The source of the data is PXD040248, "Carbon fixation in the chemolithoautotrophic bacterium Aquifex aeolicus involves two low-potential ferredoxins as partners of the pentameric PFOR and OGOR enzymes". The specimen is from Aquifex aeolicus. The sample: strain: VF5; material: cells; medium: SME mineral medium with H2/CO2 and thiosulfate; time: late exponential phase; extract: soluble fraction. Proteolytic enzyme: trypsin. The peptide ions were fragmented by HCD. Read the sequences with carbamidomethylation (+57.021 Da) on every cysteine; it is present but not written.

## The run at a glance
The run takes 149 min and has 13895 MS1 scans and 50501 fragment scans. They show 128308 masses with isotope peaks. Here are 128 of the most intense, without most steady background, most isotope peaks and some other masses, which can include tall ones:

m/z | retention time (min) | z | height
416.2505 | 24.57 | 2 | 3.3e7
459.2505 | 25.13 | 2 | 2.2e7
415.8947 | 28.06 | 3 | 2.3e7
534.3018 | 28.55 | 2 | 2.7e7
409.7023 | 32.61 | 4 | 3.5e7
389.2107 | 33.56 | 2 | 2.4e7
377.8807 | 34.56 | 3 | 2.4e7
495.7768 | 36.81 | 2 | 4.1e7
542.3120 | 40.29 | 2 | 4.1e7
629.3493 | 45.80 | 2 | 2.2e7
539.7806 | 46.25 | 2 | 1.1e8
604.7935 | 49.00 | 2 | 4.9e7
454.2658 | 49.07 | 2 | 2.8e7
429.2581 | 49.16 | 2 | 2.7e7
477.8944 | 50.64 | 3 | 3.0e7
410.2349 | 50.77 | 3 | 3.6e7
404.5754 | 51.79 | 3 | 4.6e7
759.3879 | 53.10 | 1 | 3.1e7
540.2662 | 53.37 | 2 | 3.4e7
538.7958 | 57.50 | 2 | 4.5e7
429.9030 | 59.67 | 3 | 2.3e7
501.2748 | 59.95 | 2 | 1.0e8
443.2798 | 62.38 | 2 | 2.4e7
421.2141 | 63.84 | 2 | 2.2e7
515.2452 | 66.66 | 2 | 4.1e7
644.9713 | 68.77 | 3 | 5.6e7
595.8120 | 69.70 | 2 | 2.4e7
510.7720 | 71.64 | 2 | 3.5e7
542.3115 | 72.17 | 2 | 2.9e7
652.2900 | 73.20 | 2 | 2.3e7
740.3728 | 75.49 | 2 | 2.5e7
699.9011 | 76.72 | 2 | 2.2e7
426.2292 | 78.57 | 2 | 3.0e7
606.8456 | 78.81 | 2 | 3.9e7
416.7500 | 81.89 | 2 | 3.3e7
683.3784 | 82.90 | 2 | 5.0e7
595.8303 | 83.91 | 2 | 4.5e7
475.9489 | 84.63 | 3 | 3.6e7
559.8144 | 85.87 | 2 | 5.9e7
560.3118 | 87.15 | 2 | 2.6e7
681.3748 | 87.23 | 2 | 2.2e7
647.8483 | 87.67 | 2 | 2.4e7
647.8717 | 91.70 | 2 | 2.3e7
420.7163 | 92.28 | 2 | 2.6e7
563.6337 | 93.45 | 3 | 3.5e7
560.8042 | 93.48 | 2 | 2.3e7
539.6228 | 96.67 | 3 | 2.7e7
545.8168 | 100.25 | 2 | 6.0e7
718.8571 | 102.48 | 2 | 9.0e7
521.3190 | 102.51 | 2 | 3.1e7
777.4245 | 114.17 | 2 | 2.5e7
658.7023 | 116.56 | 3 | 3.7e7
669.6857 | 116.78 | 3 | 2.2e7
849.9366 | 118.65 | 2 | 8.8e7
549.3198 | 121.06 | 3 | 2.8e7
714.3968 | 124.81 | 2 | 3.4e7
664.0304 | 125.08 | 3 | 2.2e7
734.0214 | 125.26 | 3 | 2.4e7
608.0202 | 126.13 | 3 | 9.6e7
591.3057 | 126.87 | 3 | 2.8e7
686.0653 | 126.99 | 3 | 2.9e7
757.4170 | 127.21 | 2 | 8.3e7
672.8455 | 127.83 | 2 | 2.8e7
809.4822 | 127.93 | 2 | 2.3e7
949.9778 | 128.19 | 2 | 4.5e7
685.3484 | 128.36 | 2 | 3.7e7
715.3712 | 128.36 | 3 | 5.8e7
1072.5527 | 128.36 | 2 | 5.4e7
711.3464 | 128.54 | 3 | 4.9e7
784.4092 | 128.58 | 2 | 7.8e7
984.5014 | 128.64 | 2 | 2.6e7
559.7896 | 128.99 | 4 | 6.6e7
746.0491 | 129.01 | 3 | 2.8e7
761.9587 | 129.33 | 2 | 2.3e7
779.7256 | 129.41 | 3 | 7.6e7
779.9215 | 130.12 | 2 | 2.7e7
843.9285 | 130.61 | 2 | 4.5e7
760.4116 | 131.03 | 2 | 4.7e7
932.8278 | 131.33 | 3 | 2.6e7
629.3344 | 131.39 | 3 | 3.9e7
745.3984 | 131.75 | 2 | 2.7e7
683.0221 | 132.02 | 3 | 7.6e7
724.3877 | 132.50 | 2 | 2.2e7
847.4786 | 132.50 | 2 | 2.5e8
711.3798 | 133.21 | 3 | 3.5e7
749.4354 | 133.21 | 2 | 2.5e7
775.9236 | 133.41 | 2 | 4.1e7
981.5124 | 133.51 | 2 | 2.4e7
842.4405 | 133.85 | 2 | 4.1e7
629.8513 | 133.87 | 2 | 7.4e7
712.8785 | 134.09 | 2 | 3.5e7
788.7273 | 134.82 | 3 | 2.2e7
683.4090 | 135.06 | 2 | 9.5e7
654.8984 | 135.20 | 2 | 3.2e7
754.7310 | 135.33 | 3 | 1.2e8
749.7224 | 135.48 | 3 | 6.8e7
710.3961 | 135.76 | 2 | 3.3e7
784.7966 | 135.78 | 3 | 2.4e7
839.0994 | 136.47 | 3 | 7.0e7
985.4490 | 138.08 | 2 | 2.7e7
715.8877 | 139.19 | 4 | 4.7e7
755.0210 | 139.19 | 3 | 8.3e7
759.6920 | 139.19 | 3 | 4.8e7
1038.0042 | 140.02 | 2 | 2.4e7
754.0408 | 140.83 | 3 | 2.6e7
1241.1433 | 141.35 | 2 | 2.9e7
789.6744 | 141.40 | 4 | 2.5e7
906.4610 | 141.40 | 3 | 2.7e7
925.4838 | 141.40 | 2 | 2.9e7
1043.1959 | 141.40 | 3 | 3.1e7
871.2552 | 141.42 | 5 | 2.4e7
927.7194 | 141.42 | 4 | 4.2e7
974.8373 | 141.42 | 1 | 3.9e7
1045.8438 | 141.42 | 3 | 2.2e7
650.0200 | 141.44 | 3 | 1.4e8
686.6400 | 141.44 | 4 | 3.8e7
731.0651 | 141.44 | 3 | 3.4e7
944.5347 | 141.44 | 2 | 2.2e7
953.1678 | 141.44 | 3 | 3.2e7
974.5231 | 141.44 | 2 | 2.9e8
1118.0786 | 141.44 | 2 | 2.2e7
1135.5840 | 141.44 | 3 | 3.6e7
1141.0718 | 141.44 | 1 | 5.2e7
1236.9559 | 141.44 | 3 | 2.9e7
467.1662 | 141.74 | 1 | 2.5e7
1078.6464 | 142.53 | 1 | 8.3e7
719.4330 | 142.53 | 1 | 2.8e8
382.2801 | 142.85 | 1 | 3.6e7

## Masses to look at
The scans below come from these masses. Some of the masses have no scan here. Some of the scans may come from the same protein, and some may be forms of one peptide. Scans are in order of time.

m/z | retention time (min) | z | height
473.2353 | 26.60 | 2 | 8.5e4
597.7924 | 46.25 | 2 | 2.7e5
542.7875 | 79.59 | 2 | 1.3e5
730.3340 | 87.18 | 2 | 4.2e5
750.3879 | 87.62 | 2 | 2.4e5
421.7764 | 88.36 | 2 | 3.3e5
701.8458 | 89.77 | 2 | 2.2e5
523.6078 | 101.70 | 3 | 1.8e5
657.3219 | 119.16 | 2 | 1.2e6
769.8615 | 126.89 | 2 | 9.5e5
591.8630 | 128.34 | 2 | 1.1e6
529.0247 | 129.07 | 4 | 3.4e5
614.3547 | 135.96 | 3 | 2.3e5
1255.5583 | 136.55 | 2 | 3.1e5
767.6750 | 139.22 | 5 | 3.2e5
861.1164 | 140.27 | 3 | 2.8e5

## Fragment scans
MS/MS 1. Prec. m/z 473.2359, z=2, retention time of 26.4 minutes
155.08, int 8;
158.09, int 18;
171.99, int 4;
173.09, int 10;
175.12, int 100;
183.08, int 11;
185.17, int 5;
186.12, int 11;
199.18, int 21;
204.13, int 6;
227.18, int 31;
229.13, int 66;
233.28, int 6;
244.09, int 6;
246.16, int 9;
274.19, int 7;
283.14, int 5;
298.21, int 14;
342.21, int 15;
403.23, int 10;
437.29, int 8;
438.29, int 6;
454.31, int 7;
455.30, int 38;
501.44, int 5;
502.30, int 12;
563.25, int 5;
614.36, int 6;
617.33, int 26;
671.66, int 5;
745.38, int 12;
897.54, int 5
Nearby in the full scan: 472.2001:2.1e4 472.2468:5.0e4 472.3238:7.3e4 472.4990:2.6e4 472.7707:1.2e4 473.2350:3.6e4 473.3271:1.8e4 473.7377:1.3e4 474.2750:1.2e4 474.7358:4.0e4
Interpretation: EAGADVEVR, probability 99%
From: UDP-N-acetylglucosamine 1-carboxyvinyltransferase (murA, O67315)
Fragment matches: 158.09: y1-NH3, 173.09: a2, 175.12: y1, 183.08: b2-H2O, 244.09: internal GAD, 274.19: y2, 403.23: y3, 502.30: y4, 617.33: y5, 745.38: y7

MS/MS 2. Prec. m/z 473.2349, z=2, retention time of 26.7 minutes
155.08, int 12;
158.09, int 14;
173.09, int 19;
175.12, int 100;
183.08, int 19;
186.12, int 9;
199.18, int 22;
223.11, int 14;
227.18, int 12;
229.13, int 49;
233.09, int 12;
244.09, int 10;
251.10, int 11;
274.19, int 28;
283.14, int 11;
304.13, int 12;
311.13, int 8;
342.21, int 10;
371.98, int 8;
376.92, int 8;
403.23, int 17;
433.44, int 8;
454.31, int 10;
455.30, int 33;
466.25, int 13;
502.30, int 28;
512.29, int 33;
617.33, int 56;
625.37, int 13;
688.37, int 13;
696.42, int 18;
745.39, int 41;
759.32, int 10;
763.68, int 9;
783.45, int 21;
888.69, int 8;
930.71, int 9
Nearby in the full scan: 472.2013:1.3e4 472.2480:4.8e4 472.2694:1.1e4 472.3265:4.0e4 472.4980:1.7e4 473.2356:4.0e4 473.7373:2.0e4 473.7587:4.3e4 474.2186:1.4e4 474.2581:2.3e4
The same precursor as scan 1 and at about the same time. Shared peaks include scan 1's y1, y2, y3, y4, y5 and y7.
Interpretation: EAGADVEVR, probability 99%
From: UDP-N-acetylglucosamine 1-carboxyvinyltransferase (murA, O67315)
Fragment matches: 158.09: y1-NH3, 173.09: a2, 175.12: y1, 183.08: b2-H2O, 244.09: internal GAD, 274.19: y2, 311.13: b4-H2O, 403.23: y3, 502.30: y4, 617.33: y5, 688.37: y6, 745.39: y7

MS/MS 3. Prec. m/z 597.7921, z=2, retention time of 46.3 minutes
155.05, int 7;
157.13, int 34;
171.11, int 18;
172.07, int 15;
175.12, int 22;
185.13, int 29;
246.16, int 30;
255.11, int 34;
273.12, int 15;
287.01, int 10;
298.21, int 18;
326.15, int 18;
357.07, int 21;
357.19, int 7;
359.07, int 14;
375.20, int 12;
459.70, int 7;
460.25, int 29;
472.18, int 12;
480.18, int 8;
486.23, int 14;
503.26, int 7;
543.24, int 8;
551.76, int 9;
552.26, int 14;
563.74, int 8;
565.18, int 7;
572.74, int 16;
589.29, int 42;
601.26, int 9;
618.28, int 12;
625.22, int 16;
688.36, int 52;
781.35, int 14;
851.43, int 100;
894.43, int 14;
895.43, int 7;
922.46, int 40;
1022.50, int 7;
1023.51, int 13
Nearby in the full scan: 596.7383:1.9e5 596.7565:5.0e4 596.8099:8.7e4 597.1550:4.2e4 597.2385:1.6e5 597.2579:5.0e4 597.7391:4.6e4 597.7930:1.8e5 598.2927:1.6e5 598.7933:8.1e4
Interpretation: GNTAYVEGVER, probability 99%
From: UDP-N-acetylglucosamine 1-carboxyvinyltransferase (murA, O67315)
Fragment matches: 155.05: b2-NH3, 172.07: b2, 175.12: y1, 255.11: b3-H2O, 273.12: b3, 326.15: b4-H2O, 460.25: y4, 503.26: y9-H2O^2, 589.29: y5, 688.36: y6, 851.43: y7, 922.46: y8, 1023.51: y9

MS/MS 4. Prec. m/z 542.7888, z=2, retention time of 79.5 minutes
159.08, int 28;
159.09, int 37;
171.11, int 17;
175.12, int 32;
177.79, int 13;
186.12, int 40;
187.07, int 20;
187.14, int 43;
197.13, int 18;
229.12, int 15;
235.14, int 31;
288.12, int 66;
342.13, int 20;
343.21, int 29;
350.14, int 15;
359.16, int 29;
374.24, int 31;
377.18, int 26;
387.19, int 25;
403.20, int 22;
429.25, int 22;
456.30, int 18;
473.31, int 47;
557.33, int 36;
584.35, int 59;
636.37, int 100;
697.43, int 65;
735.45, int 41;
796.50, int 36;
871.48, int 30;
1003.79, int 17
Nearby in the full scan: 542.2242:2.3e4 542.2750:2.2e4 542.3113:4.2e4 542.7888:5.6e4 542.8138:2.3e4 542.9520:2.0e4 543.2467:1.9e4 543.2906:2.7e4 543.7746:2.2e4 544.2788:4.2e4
Interpretation: EGYVYVNLK, probability 99%
From: UDP-N-acetylglucosamine 1-carboxyvinyltransferase (murA, O67315)
Fragment matches: 159.08: a2, 187.07: b2, 350.14: b3, 374.24: y3, 377.18: internal YVN, 473.31: y4, 636.37: y5, 735.45: y6

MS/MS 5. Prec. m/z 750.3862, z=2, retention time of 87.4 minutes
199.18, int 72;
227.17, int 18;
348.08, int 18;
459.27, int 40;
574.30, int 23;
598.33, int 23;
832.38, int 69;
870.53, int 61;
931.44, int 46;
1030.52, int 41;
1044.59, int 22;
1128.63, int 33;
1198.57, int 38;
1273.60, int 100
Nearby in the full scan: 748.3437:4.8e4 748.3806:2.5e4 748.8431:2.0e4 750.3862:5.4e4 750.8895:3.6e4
Interpretation: LIGGEVVEEN(deam)GNLR, probability 90%
From: UDP-N-acetylglucosamine 1-carboxyvinyltransferase (murA, O67315)
Fragment matches: 199.18: a2, 227.17: b2, 459.27: y4, 574.30: y5, 832.38: y7, 931.44: y8, 1030.52: y9, 1198.57: y11-H2O, 1273.60: y12

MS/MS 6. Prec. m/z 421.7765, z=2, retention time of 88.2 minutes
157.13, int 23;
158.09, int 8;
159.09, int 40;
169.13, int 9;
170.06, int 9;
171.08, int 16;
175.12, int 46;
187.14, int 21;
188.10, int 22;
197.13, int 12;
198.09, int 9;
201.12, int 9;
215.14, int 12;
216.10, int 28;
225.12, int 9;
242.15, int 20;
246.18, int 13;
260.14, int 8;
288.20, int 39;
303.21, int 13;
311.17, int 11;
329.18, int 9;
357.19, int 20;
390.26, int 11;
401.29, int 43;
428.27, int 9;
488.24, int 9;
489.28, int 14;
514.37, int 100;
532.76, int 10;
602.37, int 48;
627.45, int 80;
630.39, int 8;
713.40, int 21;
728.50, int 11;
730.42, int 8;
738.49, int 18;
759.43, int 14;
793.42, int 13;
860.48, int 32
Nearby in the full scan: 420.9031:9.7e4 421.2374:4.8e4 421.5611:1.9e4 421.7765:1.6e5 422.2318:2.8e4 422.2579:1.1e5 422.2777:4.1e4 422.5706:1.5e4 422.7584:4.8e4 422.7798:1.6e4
Interpretation: NTLLLLR, probability 99%
From: UDP-N-acetylglucosamine 1-carboxyvinyltransferase (murA, O67315)
Fragment matches: 158.09: y1-NH3, 175.12: y1, 187.14: internal TL-CO, 188.10: a2, 197.13: internal TL-H2O, 198.09: b2-H2O, 215.14: internal TL, 216.10: b2, 288.20: y2, 311.17: b3-H2O, 329.18: b3, 401.29: y3, 514.37: y4, 627.45: y5, 728.50: y6

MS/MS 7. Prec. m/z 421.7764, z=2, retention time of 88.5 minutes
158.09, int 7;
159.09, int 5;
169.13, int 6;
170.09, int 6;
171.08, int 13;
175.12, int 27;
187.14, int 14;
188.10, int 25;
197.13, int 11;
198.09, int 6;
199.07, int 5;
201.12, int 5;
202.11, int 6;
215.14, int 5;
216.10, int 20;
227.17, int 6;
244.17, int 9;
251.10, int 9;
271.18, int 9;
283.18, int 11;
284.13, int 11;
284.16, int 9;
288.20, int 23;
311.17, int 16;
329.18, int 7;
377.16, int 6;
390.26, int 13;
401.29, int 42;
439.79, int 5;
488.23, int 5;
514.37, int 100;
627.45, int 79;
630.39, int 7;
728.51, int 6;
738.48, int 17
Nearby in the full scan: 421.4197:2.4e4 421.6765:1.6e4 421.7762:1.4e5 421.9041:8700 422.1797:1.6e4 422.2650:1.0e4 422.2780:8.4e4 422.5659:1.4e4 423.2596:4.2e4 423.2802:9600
Same precursor as scan 6 and at about the same time. The peaks in common include scan 6's b2, b3, y1, y2, y3, y4, y5 and y6.
Interpretation: NTLLLLR, probability 99%
From: UDP-N-acetylglucosamine 1-carboxyvinyltransferase (murA, O67315)
Fragment matches: 158.09: y1-NH3, 175.12: y1, 187.14: internal TL-CO, 188.10: a2, 197.13: internal TL-H2O, 198.09: b2-H2O, 199.07: b2-NH3, 215.14: internal TL, 216.10: b2, 227.17: internal LL, 271.18: y2-NH3, 288.20: y2, 311.17: b3-H2O, 329.18: b3, 401.29: y3, 514.37: y4, 627.45: y5, 728.51: y6

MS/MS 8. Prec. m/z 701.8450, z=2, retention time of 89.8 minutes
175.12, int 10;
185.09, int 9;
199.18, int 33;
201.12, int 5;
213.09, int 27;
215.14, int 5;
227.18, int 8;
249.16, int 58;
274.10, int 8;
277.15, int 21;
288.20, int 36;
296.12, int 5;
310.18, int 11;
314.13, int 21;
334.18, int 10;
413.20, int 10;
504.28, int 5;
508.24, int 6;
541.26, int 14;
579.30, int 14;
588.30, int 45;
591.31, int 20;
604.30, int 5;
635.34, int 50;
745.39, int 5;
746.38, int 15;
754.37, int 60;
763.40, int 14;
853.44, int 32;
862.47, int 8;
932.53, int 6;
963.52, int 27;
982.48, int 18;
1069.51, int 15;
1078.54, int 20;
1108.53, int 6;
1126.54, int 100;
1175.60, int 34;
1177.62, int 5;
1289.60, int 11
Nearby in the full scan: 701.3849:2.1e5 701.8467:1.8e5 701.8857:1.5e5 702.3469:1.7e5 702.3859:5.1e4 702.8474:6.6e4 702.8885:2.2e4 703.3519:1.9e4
Interpretation: LYGSEVYSTDLR, probability 99%
From: UDP-N-acetylglucosamine 1-carboxyvinyltransferase (murA, O67315)
Fragment matches: 175.12: y1, 249.16: a2, 274.10: internal GSE, 277.15: b2, 288.20: y2, 334.18: b3, 504.28: y4, 591.31: y5, 754.37: y6, 853.44: y7, 982.48: y8, 1069.51: y9, 1108.53: y10-H2O, 1126.54: y10, 1289.60: y11

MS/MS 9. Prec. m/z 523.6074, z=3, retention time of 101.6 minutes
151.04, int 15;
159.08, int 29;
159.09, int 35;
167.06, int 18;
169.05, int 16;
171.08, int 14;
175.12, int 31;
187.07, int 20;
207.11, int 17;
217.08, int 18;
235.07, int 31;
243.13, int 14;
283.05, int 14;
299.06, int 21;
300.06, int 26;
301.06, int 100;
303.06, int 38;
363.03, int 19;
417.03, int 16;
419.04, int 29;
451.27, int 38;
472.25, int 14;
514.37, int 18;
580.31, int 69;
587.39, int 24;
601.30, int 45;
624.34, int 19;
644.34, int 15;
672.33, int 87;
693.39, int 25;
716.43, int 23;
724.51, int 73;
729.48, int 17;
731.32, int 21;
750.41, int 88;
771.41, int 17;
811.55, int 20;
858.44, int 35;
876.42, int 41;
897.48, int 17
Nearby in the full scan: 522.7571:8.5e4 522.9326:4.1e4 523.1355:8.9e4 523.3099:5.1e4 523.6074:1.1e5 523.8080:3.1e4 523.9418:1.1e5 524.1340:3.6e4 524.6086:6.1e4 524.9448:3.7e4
Interpretation: VRSEEAFGLEYLR, probability 99%
From: RNA ligase (aq_1106, O67191)
Fragment matches: 175.12: y1, 451.27: y3, 472.25: b4, 580.31: y4, 601.30: b5, 644.34: a6, 672.33: b6, 693.39: y5, 750.41: y6, 876.42: b8, 897.48: y7

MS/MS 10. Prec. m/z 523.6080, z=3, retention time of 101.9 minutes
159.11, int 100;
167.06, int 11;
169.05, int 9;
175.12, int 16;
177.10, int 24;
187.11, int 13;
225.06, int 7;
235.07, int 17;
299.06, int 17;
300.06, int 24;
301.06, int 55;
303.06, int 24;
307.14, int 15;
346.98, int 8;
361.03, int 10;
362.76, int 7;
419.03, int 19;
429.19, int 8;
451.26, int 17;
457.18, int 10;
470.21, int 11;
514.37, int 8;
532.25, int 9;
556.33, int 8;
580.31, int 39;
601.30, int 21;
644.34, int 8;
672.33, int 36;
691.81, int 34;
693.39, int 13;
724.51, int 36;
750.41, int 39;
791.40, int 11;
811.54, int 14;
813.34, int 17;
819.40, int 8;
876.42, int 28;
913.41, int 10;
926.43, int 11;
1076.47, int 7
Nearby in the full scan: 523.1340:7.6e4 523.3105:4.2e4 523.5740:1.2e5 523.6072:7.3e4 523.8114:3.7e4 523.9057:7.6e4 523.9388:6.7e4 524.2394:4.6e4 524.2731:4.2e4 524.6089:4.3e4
Same precursor as scan 9 and at about the same time. Recurring here: scan 9's b5, b6, b8, y1, y3, y4, y5 and y6.
Interpretation: VRSEEAFGLEYLR, probability 99%
From: RNA ligase (aq_1106, O67191)
Fragment matches: 175.12: y1, 451.26: y3, 580.31: y4, 601.30: b5, 644.34: a6, 672.33: b6, 693.39: y5, 750.41: y6, 791.40: a7, 819.40: b7, 876.42: b8

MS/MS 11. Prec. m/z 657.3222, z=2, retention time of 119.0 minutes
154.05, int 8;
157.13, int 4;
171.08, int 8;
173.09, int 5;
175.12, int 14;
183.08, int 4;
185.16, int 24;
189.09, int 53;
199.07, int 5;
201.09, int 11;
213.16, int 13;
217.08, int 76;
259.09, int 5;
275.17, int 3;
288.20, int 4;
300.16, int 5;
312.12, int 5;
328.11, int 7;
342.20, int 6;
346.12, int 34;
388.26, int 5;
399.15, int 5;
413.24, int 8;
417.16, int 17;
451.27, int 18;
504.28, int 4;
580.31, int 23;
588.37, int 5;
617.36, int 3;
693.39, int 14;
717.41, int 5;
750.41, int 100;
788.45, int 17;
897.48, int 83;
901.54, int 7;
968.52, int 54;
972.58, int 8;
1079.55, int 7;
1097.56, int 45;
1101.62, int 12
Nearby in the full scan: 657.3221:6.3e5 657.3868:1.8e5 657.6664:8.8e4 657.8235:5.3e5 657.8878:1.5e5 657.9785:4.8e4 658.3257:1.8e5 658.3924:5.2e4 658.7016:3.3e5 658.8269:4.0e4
Compared with scan 9, this peptide measures about 255.17 Da lighter. Shared peaks include scan 9's y1, y3, y4, y5, y6 and y7. Shifted by that mass: that scan's b4 to 217.08 (b2 here), b5 to 346.12 (b3 here), b6 to 417.16 (b4 here).
Interpretation: SEEAFGLEYLR, probability 99%
From: RNA ligase (aq_1106, O67191)
Fragment matches: 173.09: internal EA-CO, 175.12: y1, 183.08: internal EA-H2O, 189.09: a2, 199.07: b2-H2O, 201.09: internal EA, 217.08: b2, 259.09: internal EE, 288.20: y2, 300.16: internal GLE, 328.11: b3-H2O, 346.12: b3, 399.15: b4-H2O, 417.16: b4, 451.27: y3, 580.31: y4, 693.39: y5, 750.41: y6, 897.48: y7, 968.52: y8, 1079.55: y9-H2O, 1097.56: y9

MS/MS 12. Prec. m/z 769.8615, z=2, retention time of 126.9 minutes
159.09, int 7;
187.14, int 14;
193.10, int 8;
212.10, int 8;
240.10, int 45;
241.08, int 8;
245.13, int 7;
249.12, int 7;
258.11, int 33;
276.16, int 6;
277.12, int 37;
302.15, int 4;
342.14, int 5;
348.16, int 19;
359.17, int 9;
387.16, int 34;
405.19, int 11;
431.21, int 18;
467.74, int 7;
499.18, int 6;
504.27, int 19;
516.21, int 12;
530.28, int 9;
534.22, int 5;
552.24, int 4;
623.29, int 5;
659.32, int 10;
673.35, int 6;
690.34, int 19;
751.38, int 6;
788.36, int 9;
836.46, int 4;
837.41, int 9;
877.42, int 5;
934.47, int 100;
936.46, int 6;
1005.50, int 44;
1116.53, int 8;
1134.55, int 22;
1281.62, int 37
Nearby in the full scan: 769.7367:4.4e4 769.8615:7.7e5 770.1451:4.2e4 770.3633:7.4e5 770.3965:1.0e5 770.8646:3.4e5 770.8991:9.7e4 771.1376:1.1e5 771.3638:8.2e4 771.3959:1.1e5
Interpretation: EQFEAPFWVEEK, probability 99%
From: RNA ligase (aq_1106, O67191)
Fragment matches: 159.09: Imm-W, 240.10: b2-H2O, 241.08: b2-NH3, 245.13: internal PF, 249.12: internal FE-CO, 258.11: b2, 276.16: y2, 277.12: internal FE, 348.16: internal FEA, 387.16: b3-H2O, 431.21: internal PFW, 467.74: y7^2, 504.27: y4, 516.21: b4-H2O, 530.28: internal PFWV, 534.22: b4, 659.32: internal PFWVE, 690.34: y5, 788.36: internal PFWVEE, 837.41: y6, 934.47: y7, 1005.50: y8, 1281.62: y10

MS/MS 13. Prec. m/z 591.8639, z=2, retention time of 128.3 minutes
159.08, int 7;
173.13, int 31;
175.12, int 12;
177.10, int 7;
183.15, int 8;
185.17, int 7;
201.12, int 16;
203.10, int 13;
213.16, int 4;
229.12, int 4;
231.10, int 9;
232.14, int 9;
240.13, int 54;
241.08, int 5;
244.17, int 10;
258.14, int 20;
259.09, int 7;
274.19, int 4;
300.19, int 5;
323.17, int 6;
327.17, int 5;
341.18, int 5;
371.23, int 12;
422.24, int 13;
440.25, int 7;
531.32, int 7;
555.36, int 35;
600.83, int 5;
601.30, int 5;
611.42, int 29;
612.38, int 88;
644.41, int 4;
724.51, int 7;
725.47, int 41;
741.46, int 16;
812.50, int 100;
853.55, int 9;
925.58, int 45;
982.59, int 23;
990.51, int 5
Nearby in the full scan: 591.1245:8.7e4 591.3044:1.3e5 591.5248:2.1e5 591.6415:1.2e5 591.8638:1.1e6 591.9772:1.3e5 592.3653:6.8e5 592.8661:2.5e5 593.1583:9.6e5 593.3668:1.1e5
Interpretation: ASVLSLGPLLGR, probability 99%
From: UDP-N-acetylglucosamine 1-carboxyvinyltransferase (murA, O67315)
Fragment matches: 159.08: b2, 175.12: y1, 185.17: internal VL-CO, 213.16: internal VL, 232.14: y2, 240.13: b3-H2O, 258.14: b3, 300.19: internal SVL, 371.23: b4, 440.25: b5-H2O, 555.36: y5, 612.38: y6, 725.47: y7, 812.50: y8, 925.58: y9
Likely interfering peptide: SIEELPLILR [z=2] - 201.12: b2, 611.42: y5, 724.51: y6, 853.55: y7, 982.59: y8

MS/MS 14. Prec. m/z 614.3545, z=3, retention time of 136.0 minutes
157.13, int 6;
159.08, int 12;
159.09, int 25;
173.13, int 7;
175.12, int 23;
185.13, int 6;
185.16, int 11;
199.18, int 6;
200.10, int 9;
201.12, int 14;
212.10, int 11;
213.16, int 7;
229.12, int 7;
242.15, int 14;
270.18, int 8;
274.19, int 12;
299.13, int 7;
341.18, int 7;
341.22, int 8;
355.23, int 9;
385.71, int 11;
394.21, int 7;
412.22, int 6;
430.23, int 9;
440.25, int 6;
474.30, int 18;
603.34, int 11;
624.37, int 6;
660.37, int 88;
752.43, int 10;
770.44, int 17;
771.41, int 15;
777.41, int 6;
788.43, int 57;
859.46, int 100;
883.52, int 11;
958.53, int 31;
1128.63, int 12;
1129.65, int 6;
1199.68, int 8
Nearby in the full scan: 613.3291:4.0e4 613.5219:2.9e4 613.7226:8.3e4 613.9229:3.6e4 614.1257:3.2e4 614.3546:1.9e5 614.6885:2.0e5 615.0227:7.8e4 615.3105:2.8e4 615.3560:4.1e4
Interpretation: ASASLVLAGLVAQGETVVR, probability 99%
From: UDP-N-acetylglucosamine 1-carboxyvinyltransferase (murA, O67315)
Fragment matches: 157.13: internal LA-CO, 159.08: b2, 173.13: internal SL-CO, 175.12: y1, 185.13: internal LA, 185.16: internal LV-CO, 200.10: internal AQ, 201.12: internal SL, 212.10: b3-H2O, 213.16: internal LV, 242.15: internal LAG, 270.18: internal GLV, 274.19: y2, 299.13: b4-H2O, 341.22: internal VLAG, 355.23: internal LAGL, 385.71: y7-H2O^2, 412.22: b5-H2O, 430.23: b5, 474.30: y4, 603.34: y5, 624.37: b7-H2O, 660.37: y6, 752.43: b9-H2O, 770.44: b9, 788.43: y7, 859.46: y8, 883.52: b10, 958.53: y9, 1128.63: y11, 1199.68: y12

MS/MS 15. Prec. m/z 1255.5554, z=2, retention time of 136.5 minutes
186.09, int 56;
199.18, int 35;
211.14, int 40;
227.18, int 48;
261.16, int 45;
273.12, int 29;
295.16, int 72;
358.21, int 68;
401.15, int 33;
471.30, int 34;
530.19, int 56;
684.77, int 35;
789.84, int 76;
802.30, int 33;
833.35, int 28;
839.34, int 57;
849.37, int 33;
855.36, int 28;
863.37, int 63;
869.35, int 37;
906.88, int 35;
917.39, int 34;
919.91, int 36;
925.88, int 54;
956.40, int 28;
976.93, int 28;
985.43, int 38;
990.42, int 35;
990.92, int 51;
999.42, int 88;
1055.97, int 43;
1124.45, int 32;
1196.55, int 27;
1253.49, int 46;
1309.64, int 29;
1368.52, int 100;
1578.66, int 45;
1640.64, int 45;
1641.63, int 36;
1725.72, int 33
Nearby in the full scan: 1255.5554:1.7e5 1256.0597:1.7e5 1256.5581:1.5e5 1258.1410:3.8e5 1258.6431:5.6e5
Interpretation: unknown

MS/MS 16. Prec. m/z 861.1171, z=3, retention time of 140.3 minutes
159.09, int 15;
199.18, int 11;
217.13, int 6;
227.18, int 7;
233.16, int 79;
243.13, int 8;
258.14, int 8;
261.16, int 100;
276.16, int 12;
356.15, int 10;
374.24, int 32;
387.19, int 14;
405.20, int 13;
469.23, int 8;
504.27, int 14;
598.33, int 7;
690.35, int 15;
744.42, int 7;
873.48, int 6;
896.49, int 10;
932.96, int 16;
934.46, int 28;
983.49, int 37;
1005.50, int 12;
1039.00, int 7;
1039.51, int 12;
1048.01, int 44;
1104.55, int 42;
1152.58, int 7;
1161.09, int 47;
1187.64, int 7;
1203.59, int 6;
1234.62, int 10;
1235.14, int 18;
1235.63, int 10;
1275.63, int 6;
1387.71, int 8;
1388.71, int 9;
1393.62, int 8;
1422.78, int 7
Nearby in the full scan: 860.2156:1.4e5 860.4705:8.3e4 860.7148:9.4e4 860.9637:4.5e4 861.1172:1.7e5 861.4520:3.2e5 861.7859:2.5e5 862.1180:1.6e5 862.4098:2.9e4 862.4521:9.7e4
Against scan 12, the neutral mass is about 1042.62 Da heavier. Recurring here: that scan's y2, y4, y5, y7 and y8.
Interpretation: IFLLETGLREQFEAPFWVEEK, probability 99%
From: RNA ligase (aq_1106, O67191)
Fragment matches: 159.09: Imm-W, 199.18: internal LL-CO, 227.18: internal LL, 233.16: a2, 243.13: internal LE, 258.14: y2-H2O, 261.16: b2, 276.16: y2, 374.24: b3, 387.19: y3-H2O, 405.20: y3, 504.27: y4, 690.35: y5, 932.96: y15^2, 934.46: y7, 983.49: y16^2, 1005.50: y8, 1039.00: y17-H2O^2, 1048.01: y17^2, 1104.55: y18^2, 1152.58: y19-NH3^2, 1161.09: y19^2, 1234.62: y20^2

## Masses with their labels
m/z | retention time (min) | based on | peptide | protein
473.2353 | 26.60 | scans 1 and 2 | EAGADVEVR | murA
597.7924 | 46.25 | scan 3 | GNTAYVEGVER | murA
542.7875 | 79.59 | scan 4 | EGYVYVNLK | murA
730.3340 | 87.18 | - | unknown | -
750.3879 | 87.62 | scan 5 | LIGGEVVEEN(deam)GNLR | murA
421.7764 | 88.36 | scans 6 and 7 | NTLLLLR | murA
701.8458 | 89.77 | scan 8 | LYGSEVYSTDLR | murA
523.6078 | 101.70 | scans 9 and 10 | VRSEEAFGLEYLR | RNA ligase (O67191)
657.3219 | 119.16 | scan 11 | SEEAFGLEYLR | RNA ligase (O67191)
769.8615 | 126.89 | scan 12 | EQFEAPFWVEEK | RNA ligase (O67191)
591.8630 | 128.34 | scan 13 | ASVLSLGPLLGR | murA
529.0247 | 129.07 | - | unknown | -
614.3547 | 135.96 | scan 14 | ASASLVLAGLVAQGETVVR | murA
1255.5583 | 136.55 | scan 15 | unknown | -
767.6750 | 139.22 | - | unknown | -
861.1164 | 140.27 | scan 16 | IFLLETGLREQFEAPFWVEEK | RNA ligase (O67191)

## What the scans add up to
- Scans 1, 2, 3, 4, 5, 6, 7, 8, 13 and 14: 8 peptides of UDP-N-acetylglucosamine 1-carboxyvinyltransferase (murA, O67315). These scans cover residues 61-67, 101-112, 140-157, 275-288 and 355-396 of its 425 residues.
- Scans 9, 10, 11, 12 and 16: 4 peptides of RNA ligase (aq_1106, O67191). These scans cover residues 16-28 and 57-77 of its 367 residues.